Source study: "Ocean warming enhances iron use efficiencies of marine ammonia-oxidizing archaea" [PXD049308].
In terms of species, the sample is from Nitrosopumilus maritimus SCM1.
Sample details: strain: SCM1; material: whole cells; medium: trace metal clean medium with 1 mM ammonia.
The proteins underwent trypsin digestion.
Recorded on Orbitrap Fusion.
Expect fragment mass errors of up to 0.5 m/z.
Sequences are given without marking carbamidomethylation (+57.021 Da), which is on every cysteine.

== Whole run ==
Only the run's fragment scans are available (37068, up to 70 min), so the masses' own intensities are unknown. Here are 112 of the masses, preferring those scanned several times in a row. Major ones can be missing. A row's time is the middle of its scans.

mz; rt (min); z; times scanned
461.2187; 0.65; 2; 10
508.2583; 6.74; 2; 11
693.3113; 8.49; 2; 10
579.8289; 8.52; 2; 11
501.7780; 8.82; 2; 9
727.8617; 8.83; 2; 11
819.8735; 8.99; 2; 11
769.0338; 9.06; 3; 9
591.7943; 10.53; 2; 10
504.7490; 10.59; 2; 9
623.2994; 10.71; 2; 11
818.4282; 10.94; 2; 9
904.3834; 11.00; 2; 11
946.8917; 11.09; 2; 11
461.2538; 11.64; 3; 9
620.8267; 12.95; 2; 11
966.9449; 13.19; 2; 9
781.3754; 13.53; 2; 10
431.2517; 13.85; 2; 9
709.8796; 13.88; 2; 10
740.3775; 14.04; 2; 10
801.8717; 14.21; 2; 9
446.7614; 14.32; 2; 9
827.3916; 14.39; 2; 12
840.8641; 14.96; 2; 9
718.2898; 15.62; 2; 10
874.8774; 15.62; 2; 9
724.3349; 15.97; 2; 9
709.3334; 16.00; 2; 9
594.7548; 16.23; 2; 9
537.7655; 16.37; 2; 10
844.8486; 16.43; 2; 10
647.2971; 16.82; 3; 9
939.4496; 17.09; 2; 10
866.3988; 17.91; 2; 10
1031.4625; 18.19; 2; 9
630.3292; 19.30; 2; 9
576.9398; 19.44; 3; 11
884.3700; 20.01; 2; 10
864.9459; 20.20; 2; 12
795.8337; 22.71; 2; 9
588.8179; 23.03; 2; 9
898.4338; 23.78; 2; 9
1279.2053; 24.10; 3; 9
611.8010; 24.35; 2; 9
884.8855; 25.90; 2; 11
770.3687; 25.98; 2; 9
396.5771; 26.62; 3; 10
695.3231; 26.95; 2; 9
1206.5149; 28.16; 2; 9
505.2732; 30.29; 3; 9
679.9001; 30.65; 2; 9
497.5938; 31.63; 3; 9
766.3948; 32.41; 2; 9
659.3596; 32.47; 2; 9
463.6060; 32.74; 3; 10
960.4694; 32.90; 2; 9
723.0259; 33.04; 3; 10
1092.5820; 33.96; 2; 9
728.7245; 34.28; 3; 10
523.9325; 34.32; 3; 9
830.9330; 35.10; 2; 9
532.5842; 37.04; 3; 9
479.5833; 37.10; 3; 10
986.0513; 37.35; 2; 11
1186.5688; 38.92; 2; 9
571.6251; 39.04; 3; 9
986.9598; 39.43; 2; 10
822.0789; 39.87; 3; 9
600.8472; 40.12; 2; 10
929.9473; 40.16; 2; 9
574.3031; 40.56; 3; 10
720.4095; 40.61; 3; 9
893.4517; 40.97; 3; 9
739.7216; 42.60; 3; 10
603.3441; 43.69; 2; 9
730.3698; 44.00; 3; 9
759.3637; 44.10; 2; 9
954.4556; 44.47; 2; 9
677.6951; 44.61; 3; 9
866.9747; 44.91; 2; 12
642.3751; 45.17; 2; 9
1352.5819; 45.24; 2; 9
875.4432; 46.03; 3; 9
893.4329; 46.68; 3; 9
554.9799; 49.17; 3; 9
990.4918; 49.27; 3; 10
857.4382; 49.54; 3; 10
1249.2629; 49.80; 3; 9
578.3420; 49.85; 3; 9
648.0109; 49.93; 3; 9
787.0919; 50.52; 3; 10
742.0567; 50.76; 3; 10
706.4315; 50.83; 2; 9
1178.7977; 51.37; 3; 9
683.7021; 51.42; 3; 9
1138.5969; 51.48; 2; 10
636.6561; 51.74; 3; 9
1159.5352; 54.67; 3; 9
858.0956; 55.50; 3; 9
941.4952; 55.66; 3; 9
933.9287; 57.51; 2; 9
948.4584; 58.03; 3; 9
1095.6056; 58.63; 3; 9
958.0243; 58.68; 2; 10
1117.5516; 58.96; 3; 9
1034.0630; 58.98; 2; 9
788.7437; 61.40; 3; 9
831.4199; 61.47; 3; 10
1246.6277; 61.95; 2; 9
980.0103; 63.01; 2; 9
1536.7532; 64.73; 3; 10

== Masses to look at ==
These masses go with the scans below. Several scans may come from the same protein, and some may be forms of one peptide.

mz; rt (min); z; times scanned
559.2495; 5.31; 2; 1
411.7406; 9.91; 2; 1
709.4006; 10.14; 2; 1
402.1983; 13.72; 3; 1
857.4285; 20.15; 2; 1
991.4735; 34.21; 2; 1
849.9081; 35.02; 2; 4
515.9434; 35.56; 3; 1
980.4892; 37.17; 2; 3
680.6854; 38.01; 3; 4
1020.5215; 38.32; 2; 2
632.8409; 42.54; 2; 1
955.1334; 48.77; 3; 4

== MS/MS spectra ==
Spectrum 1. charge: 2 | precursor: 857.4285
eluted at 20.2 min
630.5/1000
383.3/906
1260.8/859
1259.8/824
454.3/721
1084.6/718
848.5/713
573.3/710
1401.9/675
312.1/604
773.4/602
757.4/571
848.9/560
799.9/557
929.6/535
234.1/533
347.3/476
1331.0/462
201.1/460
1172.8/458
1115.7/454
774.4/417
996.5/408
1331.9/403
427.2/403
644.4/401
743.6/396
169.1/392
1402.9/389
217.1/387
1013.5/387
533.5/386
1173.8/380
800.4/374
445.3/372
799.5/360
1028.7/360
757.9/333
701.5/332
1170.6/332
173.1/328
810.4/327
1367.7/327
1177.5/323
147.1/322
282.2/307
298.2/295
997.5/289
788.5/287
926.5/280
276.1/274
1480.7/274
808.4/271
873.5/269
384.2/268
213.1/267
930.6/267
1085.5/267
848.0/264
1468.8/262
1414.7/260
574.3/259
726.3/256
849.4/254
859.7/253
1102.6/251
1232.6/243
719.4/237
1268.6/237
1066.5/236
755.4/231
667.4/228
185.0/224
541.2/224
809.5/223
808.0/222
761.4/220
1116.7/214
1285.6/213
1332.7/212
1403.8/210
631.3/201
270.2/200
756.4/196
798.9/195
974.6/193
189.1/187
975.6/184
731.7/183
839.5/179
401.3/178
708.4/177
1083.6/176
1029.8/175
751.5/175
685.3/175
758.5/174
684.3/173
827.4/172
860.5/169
Putative IDs:
  VTVEDSSHASAPWLSK - 0.99
Protein: Putative [LysW]-lysine/[LysW]-ornithine hydrolase (lysK, A9A1L3)
Assignments:
147.1: y1
234.1: y2
347.3: y3
533.5: y4
701.5: y6
788.5: y7
996.5: y9
1083.6: y10
1170.6: y11
1285.6: y12
1414.7: y13
757.4: y14^2+
808.0: y15^2+
201.1: b2
631.3: b6
926.5: b9
1013.5: b10
1084.6: b11
1367.7: b13
1480.7: b14
1268.6: y12-NH3
282.2: b3-H2O
1066.5: b11-H2O
173.1: a2
401.3: a4
827.4: a8
684.3: b13^2+ or y6-NH3
848.5: p-H2O^2+
997.5: y9 M+1
1085.5: b11 M+1

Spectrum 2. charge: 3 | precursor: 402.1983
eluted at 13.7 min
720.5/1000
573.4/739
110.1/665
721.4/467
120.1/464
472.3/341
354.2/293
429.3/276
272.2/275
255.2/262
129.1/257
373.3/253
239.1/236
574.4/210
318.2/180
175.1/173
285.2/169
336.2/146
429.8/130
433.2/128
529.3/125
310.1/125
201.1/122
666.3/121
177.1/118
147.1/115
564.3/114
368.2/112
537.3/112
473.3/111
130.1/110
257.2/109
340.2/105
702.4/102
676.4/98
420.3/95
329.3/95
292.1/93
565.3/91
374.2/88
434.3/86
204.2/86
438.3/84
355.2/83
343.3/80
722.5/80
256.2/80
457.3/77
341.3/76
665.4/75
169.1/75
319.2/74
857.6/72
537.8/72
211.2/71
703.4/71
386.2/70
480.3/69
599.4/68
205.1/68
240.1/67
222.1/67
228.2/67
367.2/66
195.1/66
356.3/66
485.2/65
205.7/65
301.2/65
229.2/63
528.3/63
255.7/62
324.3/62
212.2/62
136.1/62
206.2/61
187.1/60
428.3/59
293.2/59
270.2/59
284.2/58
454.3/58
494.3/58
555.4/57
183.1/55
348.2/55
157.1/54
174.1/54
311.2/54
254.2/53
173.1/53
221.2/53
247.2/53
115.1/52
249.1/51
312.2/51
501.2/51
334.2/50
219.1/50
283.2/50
Putative IDs:
  MDTHFTVTPR - 0.99
Protein: Putative [LysW]-lysine/[LysW]-ornithine hydrolase (lysK, A9A1L3)
Assignments:
175.1: y1
272.2: y2
373.3: y3
472.3: y4
573.4: y5
720.5: y6
857.6: y7
429.3: y7^2+
537.3: y9^2+
247.2: b2
348.2: b3
485.2: b4
157.1: y1-H2O
254.2: y2-H2O
255.2: y2-NH3
454.3: y4-H2O
702.4: y6-H2O
219.1: a2
110.1: imm. H
120.1: imm. F
374.2: y3 M+1
473.3: y4 M+1
574.4: y5 M+1
721.4: y6 M+1

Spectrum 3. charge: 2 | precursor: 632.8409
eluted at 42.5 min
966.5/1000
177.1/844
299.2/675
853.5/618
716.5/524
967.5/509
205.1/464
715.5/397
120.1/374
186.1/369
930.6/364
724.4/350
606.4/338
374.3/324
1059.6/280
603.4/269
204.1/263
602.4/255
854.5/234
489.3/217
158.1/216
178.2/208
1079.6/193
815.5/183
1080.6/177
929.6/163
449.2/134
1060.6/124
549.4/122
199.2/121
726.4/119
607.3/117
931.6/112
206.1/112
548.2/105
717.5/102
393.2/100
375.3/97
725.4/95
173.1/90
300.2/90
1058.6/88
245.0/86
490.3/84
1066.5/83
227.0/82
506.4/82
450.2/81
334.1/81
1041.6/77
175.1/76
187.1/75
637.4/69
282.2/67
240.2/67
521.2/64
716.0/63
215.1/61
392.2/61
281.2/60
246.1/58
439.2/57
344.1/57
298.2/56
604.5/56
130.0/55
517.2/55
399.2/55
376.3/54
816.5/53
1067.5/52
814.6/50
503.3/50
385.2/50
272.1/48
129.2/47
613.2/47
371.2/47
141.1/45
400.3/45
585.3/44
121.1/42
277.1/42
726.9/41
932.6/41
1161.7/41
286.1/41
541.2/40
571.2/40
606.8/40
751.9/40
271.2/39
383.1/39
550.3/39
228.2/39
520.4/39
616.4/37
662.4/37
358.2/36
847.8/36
Putative IDs:
  NAILESMIFAR - 0.99
Protein: Putative [LysW]-lysine/[LysW]-ornithine hydrolase (lysK, A9A1L3)
Assignments:
175.1: y1
393.2: y3
506.4: y4
637.4: y5
724.4: y6
853.5: y7
966.5: y8
1079.6: y9
186.1: b2
299.2: b3
541.2: b5
489.3: y4-NH3
281.2: b3-H2O
282.2: b3-NH3
271.2: a3
158.1: a2 or y1-NH3
120.1: imm. F
490.3: y4-NH3 M+1
725.4: y6 M+1
967.5: y8 M+1

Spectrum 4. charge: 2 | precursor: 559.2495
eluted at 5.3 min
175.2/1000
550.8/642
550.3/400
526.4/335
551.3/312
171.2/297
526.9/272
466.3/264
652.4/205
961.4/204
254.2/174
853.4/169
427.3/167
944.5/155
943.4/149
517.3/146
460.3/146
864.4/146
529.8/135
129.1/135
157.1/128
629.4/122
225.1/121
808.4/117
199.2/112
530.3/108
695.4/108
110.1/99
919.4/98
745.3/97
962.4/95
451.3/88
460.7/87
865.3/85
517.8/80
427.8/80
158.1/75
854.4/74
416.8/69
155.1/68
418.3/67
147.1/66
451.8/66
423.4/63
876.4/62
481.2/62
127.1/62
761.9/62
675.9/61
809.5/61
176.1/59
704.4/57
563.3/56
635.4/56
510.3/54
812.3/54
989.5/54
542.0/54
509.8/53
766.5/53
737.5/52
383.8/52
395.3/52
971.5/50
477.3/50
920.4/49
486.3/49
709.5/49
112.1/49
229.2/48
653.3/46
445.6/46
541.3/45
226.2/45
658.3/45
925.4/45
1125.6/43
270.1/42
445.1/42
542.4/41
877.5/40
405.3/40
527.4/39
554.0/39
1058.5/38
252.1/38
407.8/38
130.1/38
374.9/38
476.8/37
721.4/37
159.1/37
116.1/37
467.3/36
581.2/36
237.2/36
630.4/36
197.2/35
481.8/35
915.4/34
Putative IDs:
  RPGPEDCMR - 0.99
Protein: Cyclic dehypoxanthine futalosine synthase (mqnC, A9A237)
Assignments:
175.2: y1
466.3: y3
581.2: y4
864.4: y7
961.4: y8
254.2: b2
652.4: b6
812.3: b7
943.4: b8
157.1: y1-H2O
563.3: y4-H2O
944.5: y8-NH3
237.2: b2-NH3
635.4: b6-NH3
925.4: b8-H2O
129.1: a1
915.4: a8
550.3: p-H2O^2+
467.3: y3 M+1
653.3: b6 M+1
865.3: y7 M+1
962.4: y8 M+1

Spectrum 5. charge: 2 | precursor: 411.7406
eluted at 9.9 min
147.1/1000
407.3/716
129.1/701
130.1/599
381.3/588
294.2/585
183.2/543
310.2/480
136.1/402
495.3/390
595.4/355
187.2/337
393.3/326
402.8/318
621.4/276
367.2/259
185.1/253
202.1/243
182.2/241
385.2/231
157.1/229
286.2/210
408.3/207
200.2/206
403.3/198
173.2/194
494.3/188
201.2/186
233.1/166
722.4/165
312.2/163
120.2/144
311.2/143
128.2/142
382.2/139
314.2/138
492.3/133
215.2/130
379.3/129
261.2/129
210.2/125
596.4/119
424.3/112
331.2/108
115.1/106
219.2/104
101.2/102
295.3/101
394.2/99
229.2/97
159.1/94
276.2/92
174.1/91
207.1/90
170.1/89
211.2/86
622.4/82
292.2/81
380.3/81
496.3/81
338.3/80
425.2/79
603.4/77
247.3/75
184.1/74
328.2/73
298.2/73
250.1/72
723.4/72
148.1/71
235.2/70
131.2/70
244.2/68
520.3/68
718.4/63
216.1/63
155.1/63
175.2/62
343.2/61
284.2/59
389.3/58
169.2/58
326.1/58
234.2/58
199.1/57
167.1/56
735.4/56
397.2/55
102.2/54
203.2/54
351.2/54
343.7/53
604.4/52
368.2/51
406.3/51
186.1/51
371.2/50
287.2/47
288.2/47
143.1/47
Putative IDs:
  QVTIAYK - 0.98
Protein: Putative [LysW]-lysine/[LysW]-ornithine hydrolase (lysK, A9A1L3)
Assignments:
147.1: y1
310.2: y2
381.3: y3
494.3: y4
595.4: y5
129.1: y1-H2O
292.2: y2-H2O
210.2: b2-H2O
312.2: b3-NH3
424.3: b4-H2O
495.3: b5-H2O
101.2: a1
200.2: a2
402.8: p-H2O^2+
136.1: imm. Y
382.2: y3 M+1
596.4: y5 M+1

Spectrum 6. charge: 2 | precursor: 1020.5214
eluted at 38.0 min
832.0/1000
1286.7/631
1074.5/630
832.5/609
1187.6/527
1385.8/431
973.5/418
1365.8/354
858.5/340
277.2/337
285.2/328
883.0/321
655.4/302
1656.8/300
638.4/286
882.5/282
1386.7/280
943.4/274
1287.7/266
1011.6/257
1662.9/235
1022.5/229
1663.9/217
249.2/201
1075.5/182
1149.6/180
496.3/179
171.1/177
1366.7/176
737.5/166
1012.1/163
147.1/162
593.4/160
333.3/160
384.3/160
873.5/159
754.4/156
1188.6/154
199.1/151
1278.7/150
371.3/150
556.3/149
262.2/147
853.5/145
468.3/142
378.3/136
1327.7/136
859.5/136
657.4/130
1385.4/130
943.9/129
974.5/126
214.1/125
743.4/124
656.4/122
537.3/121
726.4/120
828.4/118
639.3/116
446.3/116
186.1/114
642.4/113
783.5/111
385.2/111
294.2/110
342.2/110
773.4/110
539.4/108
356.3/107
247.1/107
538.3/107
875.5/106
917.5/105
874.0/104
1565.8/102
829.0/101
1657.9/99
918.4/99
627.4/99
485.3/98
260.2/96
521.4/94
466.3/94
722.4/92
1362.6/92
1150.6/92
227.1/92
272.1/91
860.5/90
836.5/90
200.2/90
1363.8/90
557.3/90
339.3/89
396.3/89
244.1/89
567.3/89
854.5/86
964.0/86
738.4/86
Putative IDs:
  LYTPSLSEKPMAEFLADK - 0.99
Protein: Putative [LysW]-lysine/[LysW]-ornithine hydrolase (lysK, A9A1L3)
Assignments:
147.1: y1
262.2: y2
333.3: y3
446.3: y4
593.4: y5
722.4: y6
1149.6: y10
1278.7: y11
1365.8: y12
1565.8: y14
783.5: y14^2+
1662.9: y15
832.0: y15^2+
882.5: y16^2+
964.0: y17^2+
277.2: b2
378.3: b3
244.1: y2-H2O
657.4: b6-H2O
873.5: b8-H2O
249.2: a2
1011.6: p-H2O^2+
1150.6: y10 M+1
1366.7: y12 M+1
1663.9: y15 M+1

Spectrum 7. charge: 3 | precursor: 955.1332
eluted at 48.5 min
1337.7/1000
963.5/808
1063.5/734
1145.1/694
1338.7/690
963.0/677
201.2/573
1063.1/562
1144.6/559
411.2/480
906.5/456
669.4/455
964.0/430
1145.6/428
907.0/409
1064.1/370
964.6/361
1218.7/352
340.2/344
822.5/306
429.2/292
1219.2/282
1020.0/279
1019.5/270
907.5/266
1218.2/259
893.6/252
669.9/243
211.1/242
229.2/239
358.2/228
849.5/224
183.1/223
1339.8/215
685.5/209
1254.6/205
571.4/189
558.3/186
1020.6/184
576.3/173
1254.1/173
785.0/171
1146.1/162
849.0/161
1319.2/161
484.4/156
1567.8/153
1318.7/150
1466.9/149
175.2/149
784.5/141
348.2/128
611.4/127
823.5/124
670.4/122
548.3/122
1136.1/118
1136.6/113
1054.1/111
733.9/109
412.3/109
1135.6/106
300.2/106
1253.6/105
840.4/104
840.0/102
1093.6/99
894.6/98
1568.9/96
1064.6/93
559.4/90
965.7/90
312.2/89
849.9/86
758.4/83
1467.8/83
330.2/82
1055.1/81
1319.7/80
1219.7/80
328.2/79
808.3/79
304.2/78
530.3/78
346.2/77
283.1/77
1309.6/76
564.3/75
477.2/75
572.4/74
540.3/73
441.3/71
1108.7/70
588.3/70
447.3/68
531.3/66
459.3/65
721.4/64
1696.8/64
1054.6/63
Putative IDs:
  EVEAFYSILDETEPFEAAHNSPLVR - 0.99
Protein: Putative [LysW]-lysine/[LysW]-ornithine hydrolase (lysK, A9A1L3)
Assignments:
175.2: y1
484.4: y4
571.4: y5
685.5: y6
822.5: y7
893.6: y8
447.3: y8^2+
1093.6: y10
1337.7: y12
669.4: y12^2+
1466.9: y13
733.9: y13^2+
1567.8: y14
784.5: y14^2+
1696.8: y15
849.0: y15^2+
906.5: y16^2+
963.0: y17^2+
1019.5: y18^2+
1063.1: y19^2+
1144.6: y20^2+
1218.2: y21^2+
1253.6: y22^2+
229.2: b2
358.2: b3
429.2: b4
576.3: b5
840.0: y15-H2O^2+
1054.1: y19-H2O^2+
1135.6: y20-H2O^2+
211.1: b2-H2O
340.2: b3-H2O
411.2: b4-H2O
558.3: b5-H2O
721.4: b6-H2O
808.3: b7-H2O
201.2: a2
330.2: a3
548.3: a5
412.3: b4-H2O M+1
559.4: b5-H2O M+1
572.4: y5 M+1
823.5: y7 M+1
894.6: y8 M+1
1338.7: y12 M+1
1467.8: y13 M+1
1568.9: y14 M+1

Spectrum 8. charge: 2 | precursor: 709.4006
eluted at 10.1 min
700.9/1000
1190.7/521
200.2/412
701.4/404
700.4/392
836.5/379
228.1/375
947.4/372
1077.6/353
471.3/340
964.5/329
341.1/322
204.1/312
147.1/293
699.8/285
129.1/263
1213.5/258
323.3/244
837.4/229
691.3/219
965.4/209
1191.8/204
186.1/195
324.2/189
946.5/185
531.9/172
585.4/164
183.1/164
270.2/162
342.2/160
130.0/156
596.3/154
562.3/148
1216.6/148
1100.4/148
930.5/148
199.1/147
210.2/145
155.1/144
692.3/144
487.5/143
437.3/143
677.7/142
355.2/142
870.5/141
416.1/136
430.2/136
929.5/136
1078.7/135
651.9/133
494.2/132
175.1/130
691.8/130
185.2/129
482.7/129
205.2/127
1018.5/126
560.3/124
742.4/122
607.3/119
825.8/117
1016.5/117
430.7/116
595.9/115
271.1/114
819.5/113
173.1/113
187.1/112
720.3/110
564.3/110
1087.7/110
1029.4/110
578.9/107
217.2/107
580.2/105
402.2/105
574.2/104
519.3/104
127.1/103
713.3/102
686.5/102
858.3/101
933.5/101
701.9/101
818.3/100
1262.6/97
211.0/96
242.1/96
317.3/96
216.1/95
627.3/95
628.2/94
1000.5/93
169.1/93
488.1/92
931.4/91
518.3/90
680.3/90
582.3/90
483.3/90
Putative IDs:
  QVLIQGGHNPNLK - 0.99
Protein: Cyclic dehypoxanthine futalosine synthase (mqnC, A9A237)
Assignments:
147.1: y1
471.3: y4
585.4: y5
836.5: y8
964.5: y9
1077.6: y10
1190.7: y11
595.9: y11^2+
228.1: b2
341.1: b3
582.3: b5
947.4: b9
129.1: y1-H2O
210.2: b2-H2O
323.3: b3-H2O
437.3: b4-NH3
564.3: b5-H2O
929.5: b9-H2O
930.5: b9-NH3
200.2: a2
700.9: p-H2O^2+
701.4: p-NH3^2+
837.4: y8 M+1
931.4: b9-NH3 M+1
965.4: y9 M+1
1078.7: y10 M+1
1191.8: y11 M+1

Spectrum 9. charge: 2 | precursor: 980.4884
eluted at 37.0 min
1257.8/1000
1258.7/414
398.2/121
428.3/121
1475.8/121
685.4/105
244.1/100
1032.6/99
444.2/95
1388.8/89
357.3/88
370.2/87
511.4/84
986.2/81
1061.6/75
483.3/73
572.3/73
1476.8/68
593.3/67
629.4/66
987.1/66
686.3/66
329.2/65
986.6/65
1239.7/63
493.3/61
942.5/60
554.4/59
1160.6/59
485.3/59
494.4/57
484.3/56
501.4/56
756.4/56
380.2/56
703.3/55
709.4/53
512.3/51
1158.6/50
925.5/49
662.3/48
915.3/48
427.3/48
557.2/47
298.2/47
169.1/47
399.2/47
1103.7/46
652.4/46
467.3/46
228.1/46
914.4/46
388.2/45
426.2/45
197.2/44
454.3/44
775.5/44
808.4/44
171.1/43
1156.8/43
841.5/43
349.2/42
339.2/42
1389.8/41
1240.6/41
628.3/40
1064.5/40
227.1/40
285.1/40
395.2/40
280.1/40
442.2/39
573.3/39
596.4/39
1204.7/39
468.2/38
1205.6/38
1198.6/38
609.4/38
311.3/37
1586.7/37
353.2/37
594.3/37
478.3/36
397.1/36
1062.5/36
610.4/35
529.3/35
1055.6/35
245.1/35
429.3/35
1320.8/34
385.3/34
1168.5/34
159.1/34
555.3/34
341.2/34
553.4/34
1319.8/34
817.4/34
Putative IDs:
  DAGLQSMPGAGAEILTDSVK - 0.99
Protein: Cyclic dehypoxanthine futalosine synthase (mqnC, A9A237)
Assignments:
662.3: y6
775.5: y7
1032.6: y10
1103.7: y11
1160.6: y12
1257.8: y13
629.4: y13^2+
1388.8: y14
1475.8: y15
244.1: b3
357.3: b4
485.3: b5
572.3: b6
703.3: b7
1239.7: y13-H2O
169.1: b2-H2O
339.2: b4-H2O
467.3: b5-H2O
554.4: b6-H2O
685.4: b7-H2O
1168.5: b13-NH3
159.1: a2
329.2: a4
1258.7: y13 M+1
1389.8: y14 M+1
1476.8: y15 M+1

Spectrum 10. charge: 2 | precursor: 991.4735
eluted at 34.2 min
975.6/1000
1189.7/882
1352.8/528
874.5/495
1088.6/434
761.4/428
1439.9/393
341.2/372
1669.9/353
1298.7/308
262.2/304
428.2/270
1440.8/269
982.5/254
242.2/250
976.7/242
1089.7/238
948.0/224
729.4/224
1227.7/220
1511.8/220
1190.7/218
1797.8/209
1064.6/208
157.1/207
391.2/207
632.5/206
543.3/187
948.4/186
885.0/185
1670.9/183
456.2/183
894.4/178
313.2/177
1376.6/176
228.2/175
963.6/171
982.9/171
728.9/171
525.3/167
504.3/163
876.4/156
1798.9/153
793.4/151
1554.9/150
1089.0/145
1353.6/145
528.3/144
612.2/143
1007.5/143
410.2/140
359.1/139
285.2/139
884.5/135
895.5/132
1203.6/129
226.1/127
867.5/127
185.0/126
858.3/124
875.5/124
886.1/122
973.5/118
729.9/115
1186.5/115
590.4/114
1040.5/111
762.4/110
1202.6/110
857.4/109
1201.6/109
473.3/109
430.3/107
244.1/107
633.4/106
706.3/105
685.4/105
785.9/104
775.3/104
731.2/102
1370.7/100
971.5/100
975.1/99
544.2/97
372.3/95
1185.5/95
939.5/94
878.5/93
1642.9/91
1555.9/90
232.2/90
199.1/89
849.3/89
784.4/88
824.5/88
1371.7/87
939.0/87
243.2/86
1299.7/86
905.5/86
Putative IDs:
  SPGADDSYTLTLEQIESR - 0.99
Protein: Cyclic dehypoxanthine futalosine synthase (mqnC, A9A237)
Assignments:
262.2: y2
391.2: y3
504.3: y4
632.5: y5
761.4: y6
874.5: y7
975.6: y8
1088.6: y9
1189.7: y10
1352.8: y11
1439.9: y12
1554.9: y13
1669.9: y14
1797.8: y16
948.0: y17^2+
185.0: b2
242.2: b3
313.2: b4
428.2: b5
543.3: b6
793.4: b8
894.4: b9
1007.5: b10
244.1: y2-H2O
857.4: y7-NH3
410.2: b5-H2O
525.3: b6-H2O
612.2: b7-H2O
775.3: b8-H2O
876.4: b9-H2O
1203.6: b12-H2O
285.2: a4
157.1: a2 or y1-H2O
982.5: p-H2O^2+
633.4: y5 M+1
762.4: y6 M+1
875.5: y7 M+1
976.7: y8 M+1
1190.7: y10 M+1
1353.6: y11 M+1
1440.8: y12 M+1
1555.9: y13 M+1
1670.9: y14 M+1
1798.9: y16 M+1

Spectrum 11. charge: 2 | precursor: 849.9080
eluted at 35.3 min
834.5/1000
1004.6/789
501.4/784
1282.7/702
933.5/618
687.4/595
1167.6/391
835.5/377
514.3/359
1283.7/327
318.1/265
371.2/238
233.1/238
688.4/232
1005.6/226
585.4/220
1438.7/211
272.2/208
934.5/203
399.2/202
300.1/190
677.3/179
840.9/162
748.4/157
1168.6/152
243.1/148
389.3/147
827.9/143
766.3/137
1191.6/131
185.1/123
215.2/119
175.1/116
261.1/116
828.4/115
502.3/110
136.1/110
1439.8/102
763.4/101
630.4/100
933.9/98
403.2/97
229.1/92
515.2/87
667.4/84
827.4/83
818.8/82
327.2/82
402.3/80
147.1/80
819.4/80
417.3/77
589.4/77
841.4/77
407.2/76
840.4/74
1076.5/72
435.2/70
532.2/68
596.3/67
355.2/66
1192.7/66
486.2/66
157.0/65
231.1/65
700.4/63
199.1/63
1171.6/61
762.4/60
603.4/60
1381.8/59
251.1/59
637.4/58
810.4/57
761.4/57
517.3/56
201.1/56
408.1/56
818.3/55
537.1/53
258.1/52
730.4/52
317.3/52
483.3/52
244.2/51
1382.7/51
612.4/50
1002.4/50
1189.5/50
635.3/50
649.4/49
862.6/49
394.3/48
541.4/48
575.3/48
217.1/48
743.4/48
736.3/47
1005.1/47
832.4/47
Putative IDs:
  EMGVDYAVFGEPSGIK - 0.99
Protein: Putative [LysW]-lysine/[LysW]-ornithine hydrolase (lysK, A9A1L3)
Assignments:
147.1: y1
317.3: y3
501.4: y5
630.4: y6
687.4: y7
834.5: y8
933.5: y9
1004.6: y10
1167.6: y11
1282.7: y12
1381.8: y13
1438.7: y14
261.1: b2
318.1: b3
417.3: b4
532.2: b5
766.3: b7
483.3: y5-H2O
612.4: y6-H2O
243.1: b2-H2O
300.1: b3-H2O
399.2: b4-H2O
514.3: b5-H2O
677.3: b6-H2O
748.4: b7-H2O
233.1: a2
389.3: a4
667.4: a6
840.9: p-H2O^2+
136.1: imm. Y
502.3: y5 M+1
515.2: b5-H2O M+1
688.4: y7 M+1
835.5: y8 M+1
1168.6: y11 M+1
1283.7: y12 M+1
1439.8: y14 M+1

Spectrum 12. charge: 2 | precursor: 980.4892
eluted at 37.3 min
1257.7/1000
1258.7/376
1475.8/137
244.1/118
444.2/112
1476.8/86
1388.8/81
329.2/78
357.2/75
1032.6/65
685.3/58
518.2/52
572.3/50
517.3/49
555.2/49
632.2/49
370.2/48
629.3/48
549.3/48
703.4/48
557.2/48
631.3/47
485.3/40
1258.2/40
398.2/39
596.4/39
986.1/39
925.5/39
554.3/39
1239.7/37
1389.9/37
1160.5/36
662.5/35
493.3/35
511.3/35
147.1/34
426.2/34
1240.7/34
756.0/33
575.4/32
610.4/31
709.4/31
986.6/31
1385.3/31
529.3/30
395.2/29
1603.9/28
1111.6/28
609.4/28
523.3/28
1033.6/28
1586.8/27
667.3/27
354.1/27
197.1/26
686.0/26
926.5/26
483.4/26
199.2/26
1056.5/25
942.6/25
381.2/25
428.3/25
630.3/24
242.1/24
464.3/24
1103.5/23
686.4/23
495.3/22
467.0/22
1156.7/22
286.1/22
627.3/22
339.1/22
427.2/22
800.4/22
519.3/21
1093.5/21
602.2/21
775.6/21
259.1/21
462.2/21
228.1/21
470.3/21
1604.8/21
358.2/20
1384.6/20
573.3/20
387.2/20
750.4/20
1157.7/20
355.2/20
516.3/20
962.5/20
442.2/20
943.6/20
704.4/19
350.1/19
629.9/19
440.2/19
Same precursor as scan 9 and at about the same time. Recurring here: that scan's b7, y6, y7, y10, y13, y13^2+, y14 and y15.
Putative IDs:
  DAGLQSMPGAGAEILTDSVK - 0.99
Protein: Cyclic dehypoxanthine futalosine synthase (mqnC, A9A237)
Assignments:
147.1: y1
549.3: y5
662.5: y6
775.6: y7
1032.6: y10
1257.7: y13
629.3: y13^2+
1388.8: y14
1475.8: y15
1603.9: y16
244.1: b3
357.2: b4
485.3: b5
572.3: b6
703.4: b7
800.4: b8
1056.5: b12
1239.7: y13-H2O
1586.8: y16-NH3
339.1: b4-H2O
554.3: b6-H2O
555.2: b6-NH3
685.3: b7-H2O
329.2: a4
358.2: b4 M+1
573.3: b6 M+1
704.4: b7 M+1
1033.6: y10 M+1
1389.9: y14 M+1
1476.8: y15 M+1
1604.8: y16 M+1

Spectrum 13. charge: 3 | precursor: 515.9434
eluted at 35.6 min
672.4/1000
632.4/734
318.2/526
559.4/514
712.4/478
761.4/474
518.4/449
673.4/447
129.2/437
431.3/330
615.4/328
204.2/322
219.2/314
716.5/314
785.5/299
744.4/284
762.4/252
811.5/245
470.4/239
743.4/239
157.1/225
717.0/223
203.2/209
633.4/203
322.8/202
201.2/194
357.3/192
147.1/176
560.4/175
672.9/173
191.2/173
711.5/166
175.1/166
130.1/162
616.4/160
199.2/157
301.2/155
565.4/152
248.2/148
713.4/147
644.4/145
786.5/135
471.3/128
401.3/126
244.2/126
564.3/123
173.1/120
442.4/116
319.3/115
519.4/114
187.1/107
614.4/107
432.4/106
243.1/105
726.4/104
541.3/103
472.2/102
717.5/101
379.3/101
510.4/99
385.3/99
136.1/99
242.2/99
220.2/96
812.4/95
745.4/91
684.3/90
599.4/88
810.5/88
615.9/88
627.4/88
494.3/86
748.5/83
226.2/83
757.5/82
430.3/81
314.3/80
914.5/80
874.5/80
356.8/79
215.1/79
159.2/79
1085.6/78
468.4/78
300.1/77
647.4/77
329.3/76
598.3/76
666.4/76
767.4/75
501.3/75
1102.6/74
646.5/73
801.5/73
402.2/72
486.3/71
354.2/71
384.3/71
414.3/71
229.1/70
Putative IDs:
  SDIKDILENSLNGK - 0.99
Protein: Cyclic dehypoxanthine futalosine synthase (mqnC, A9A237)
Assignments:
147.1: y1
204.2: y2
318.2: y3
431.3: y4
518.4: y5
632.4: y6
761.4: y7
874.5: y8
494.3: y9^2+
1102.6: y10
615.9: y11^2+
203.2: b2
559.4: b5
785.5: b7
914.5: b8
129.2: y1-H2O
187.1: y2-NH3
300.1: y3-H2O
301.2: y3-NH3
414.3: y4-NH3
501.3: y5-NH3
614.4: y6-H2O
744.4: y7-NH3
1085.6: y10-NH3
541.3: b5-H2O
767.4: b7-H2O
384.3: b7-H2O^2+
175.1: a2
644.4: a6
672.4: b6 or y12^2+
432.4: y4 M+1
519.4: y5 M+1
560.4: b5 M+1
633.4: y6 M+1
745.4: y7-NH3 M+1
762.4: y7 M+1
786.5: b7 M+1

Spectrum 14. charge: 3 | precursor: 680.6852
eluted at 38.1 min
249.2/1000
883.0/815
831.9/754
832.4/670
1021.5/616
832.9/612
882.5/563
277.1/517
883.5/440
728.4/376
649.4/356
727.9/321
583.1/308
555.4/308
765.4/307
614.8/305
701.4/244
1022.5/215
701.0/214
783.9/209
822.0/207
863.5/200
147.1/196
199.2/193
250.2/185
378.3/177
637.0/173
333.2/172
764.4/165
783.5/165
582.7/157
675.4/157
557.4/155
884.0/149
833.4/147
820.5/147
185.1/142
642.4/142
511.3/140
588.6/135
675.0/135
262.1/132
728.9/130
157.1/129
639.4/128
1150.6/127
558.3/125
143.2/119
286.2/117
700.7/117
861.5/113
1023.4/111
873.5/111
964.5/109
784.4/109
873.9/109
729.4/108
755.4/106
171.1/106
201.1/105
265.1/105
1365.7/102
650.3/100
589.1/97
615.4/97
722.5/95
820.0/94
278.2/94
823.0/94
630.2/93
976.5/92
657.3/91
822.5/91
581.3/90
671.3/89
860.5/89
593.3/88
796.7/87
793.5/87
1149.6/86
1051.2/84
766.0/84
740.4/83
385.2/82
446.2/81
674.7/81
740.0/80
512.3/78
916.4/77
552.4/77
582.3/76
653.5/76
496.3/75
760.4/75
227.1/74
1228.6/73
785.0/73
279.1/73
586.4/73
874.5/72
The same neutral mass as scan 6, in a different charge state and at about the same time. Recurring here: scan 6's y4, y5, y6, y10, y12, y14^2+, y15^2+ and y16^2+.
Putative IDs:
  LYTPSLSEKPMAEFLADK - 0.99
Protein: Putative [LysW]-lysine/[LysW]-ornithine hydrolase (lysK, A9A1L3)
Assignments:
147.1: y1
262.1: y2
333.2: y3
446.2: y4
593.3: y5
722.5: y6
793.5: y7
1021.5: y9
511.3: y9^2+
1149.6: y10
1365.7: y12
740.0: y13^2+
783.5: y14^2+
831.9: y15^2+
555.4: y15^3+
882.5: y16^2+
277.1: b2
378.3: b3
675.4: b6
657.3: b6-H2O
249.2: a2
873.5: b8-H2O or y16-H2O^2+
1022.5: y9 M+1

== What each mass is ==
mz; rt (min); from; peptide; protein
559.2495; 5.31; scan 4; RPGPEDCMR; mqnC
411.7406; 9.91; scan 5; QVTIAYK; lysK
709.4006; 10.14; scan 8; QVLIQGGHNPNLK; mqnC
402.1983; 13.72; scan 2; MDTHFTVTPR; lysK
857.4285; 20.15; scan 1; VTVEDSSHASAPWLSK; lysK
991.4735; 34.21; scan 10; SPGADDSYTLTLEQIESR; mqnC
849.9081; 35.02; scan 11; EMGVDYAVFGEPSGIK; lysK
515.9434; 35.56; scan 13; SDIKDILENSLNGK; mqnC
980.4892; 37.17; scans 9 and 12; DAGLQSMPGAGAEILTDSVK; mqnC
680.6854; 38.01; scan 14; LYTPSLSEKPMAEFLADK; lysK
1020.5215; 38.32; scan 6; LYTPSLSEKPMAEFLADK; lysK
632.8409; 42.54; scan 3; NAILESMIFAR; lysK
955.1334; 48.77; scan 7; EVEAFYSILDETEPFEAAHNSPLVR; lysK

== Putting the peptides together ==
- Scans 1, 2, 3, 5, 6, 7, 11 and 14: 7 peptides of Putative [LysW]-lysine/[LysW]-ornithine hydrolase (lysK, A9A1L3). These scans cover residues 1-10, 22-39, 140-162, 171-197 and 269-293 of its 375 residues.
- Scans 4, 8, 9, 10, 12 and 13: 5 peptides of Cyclic dehypoxanthine futalosine synthase (mqnC, A9A237). These scans cover residues 11-33, 85-102, 114-126 and 174-193 of its 372 residues.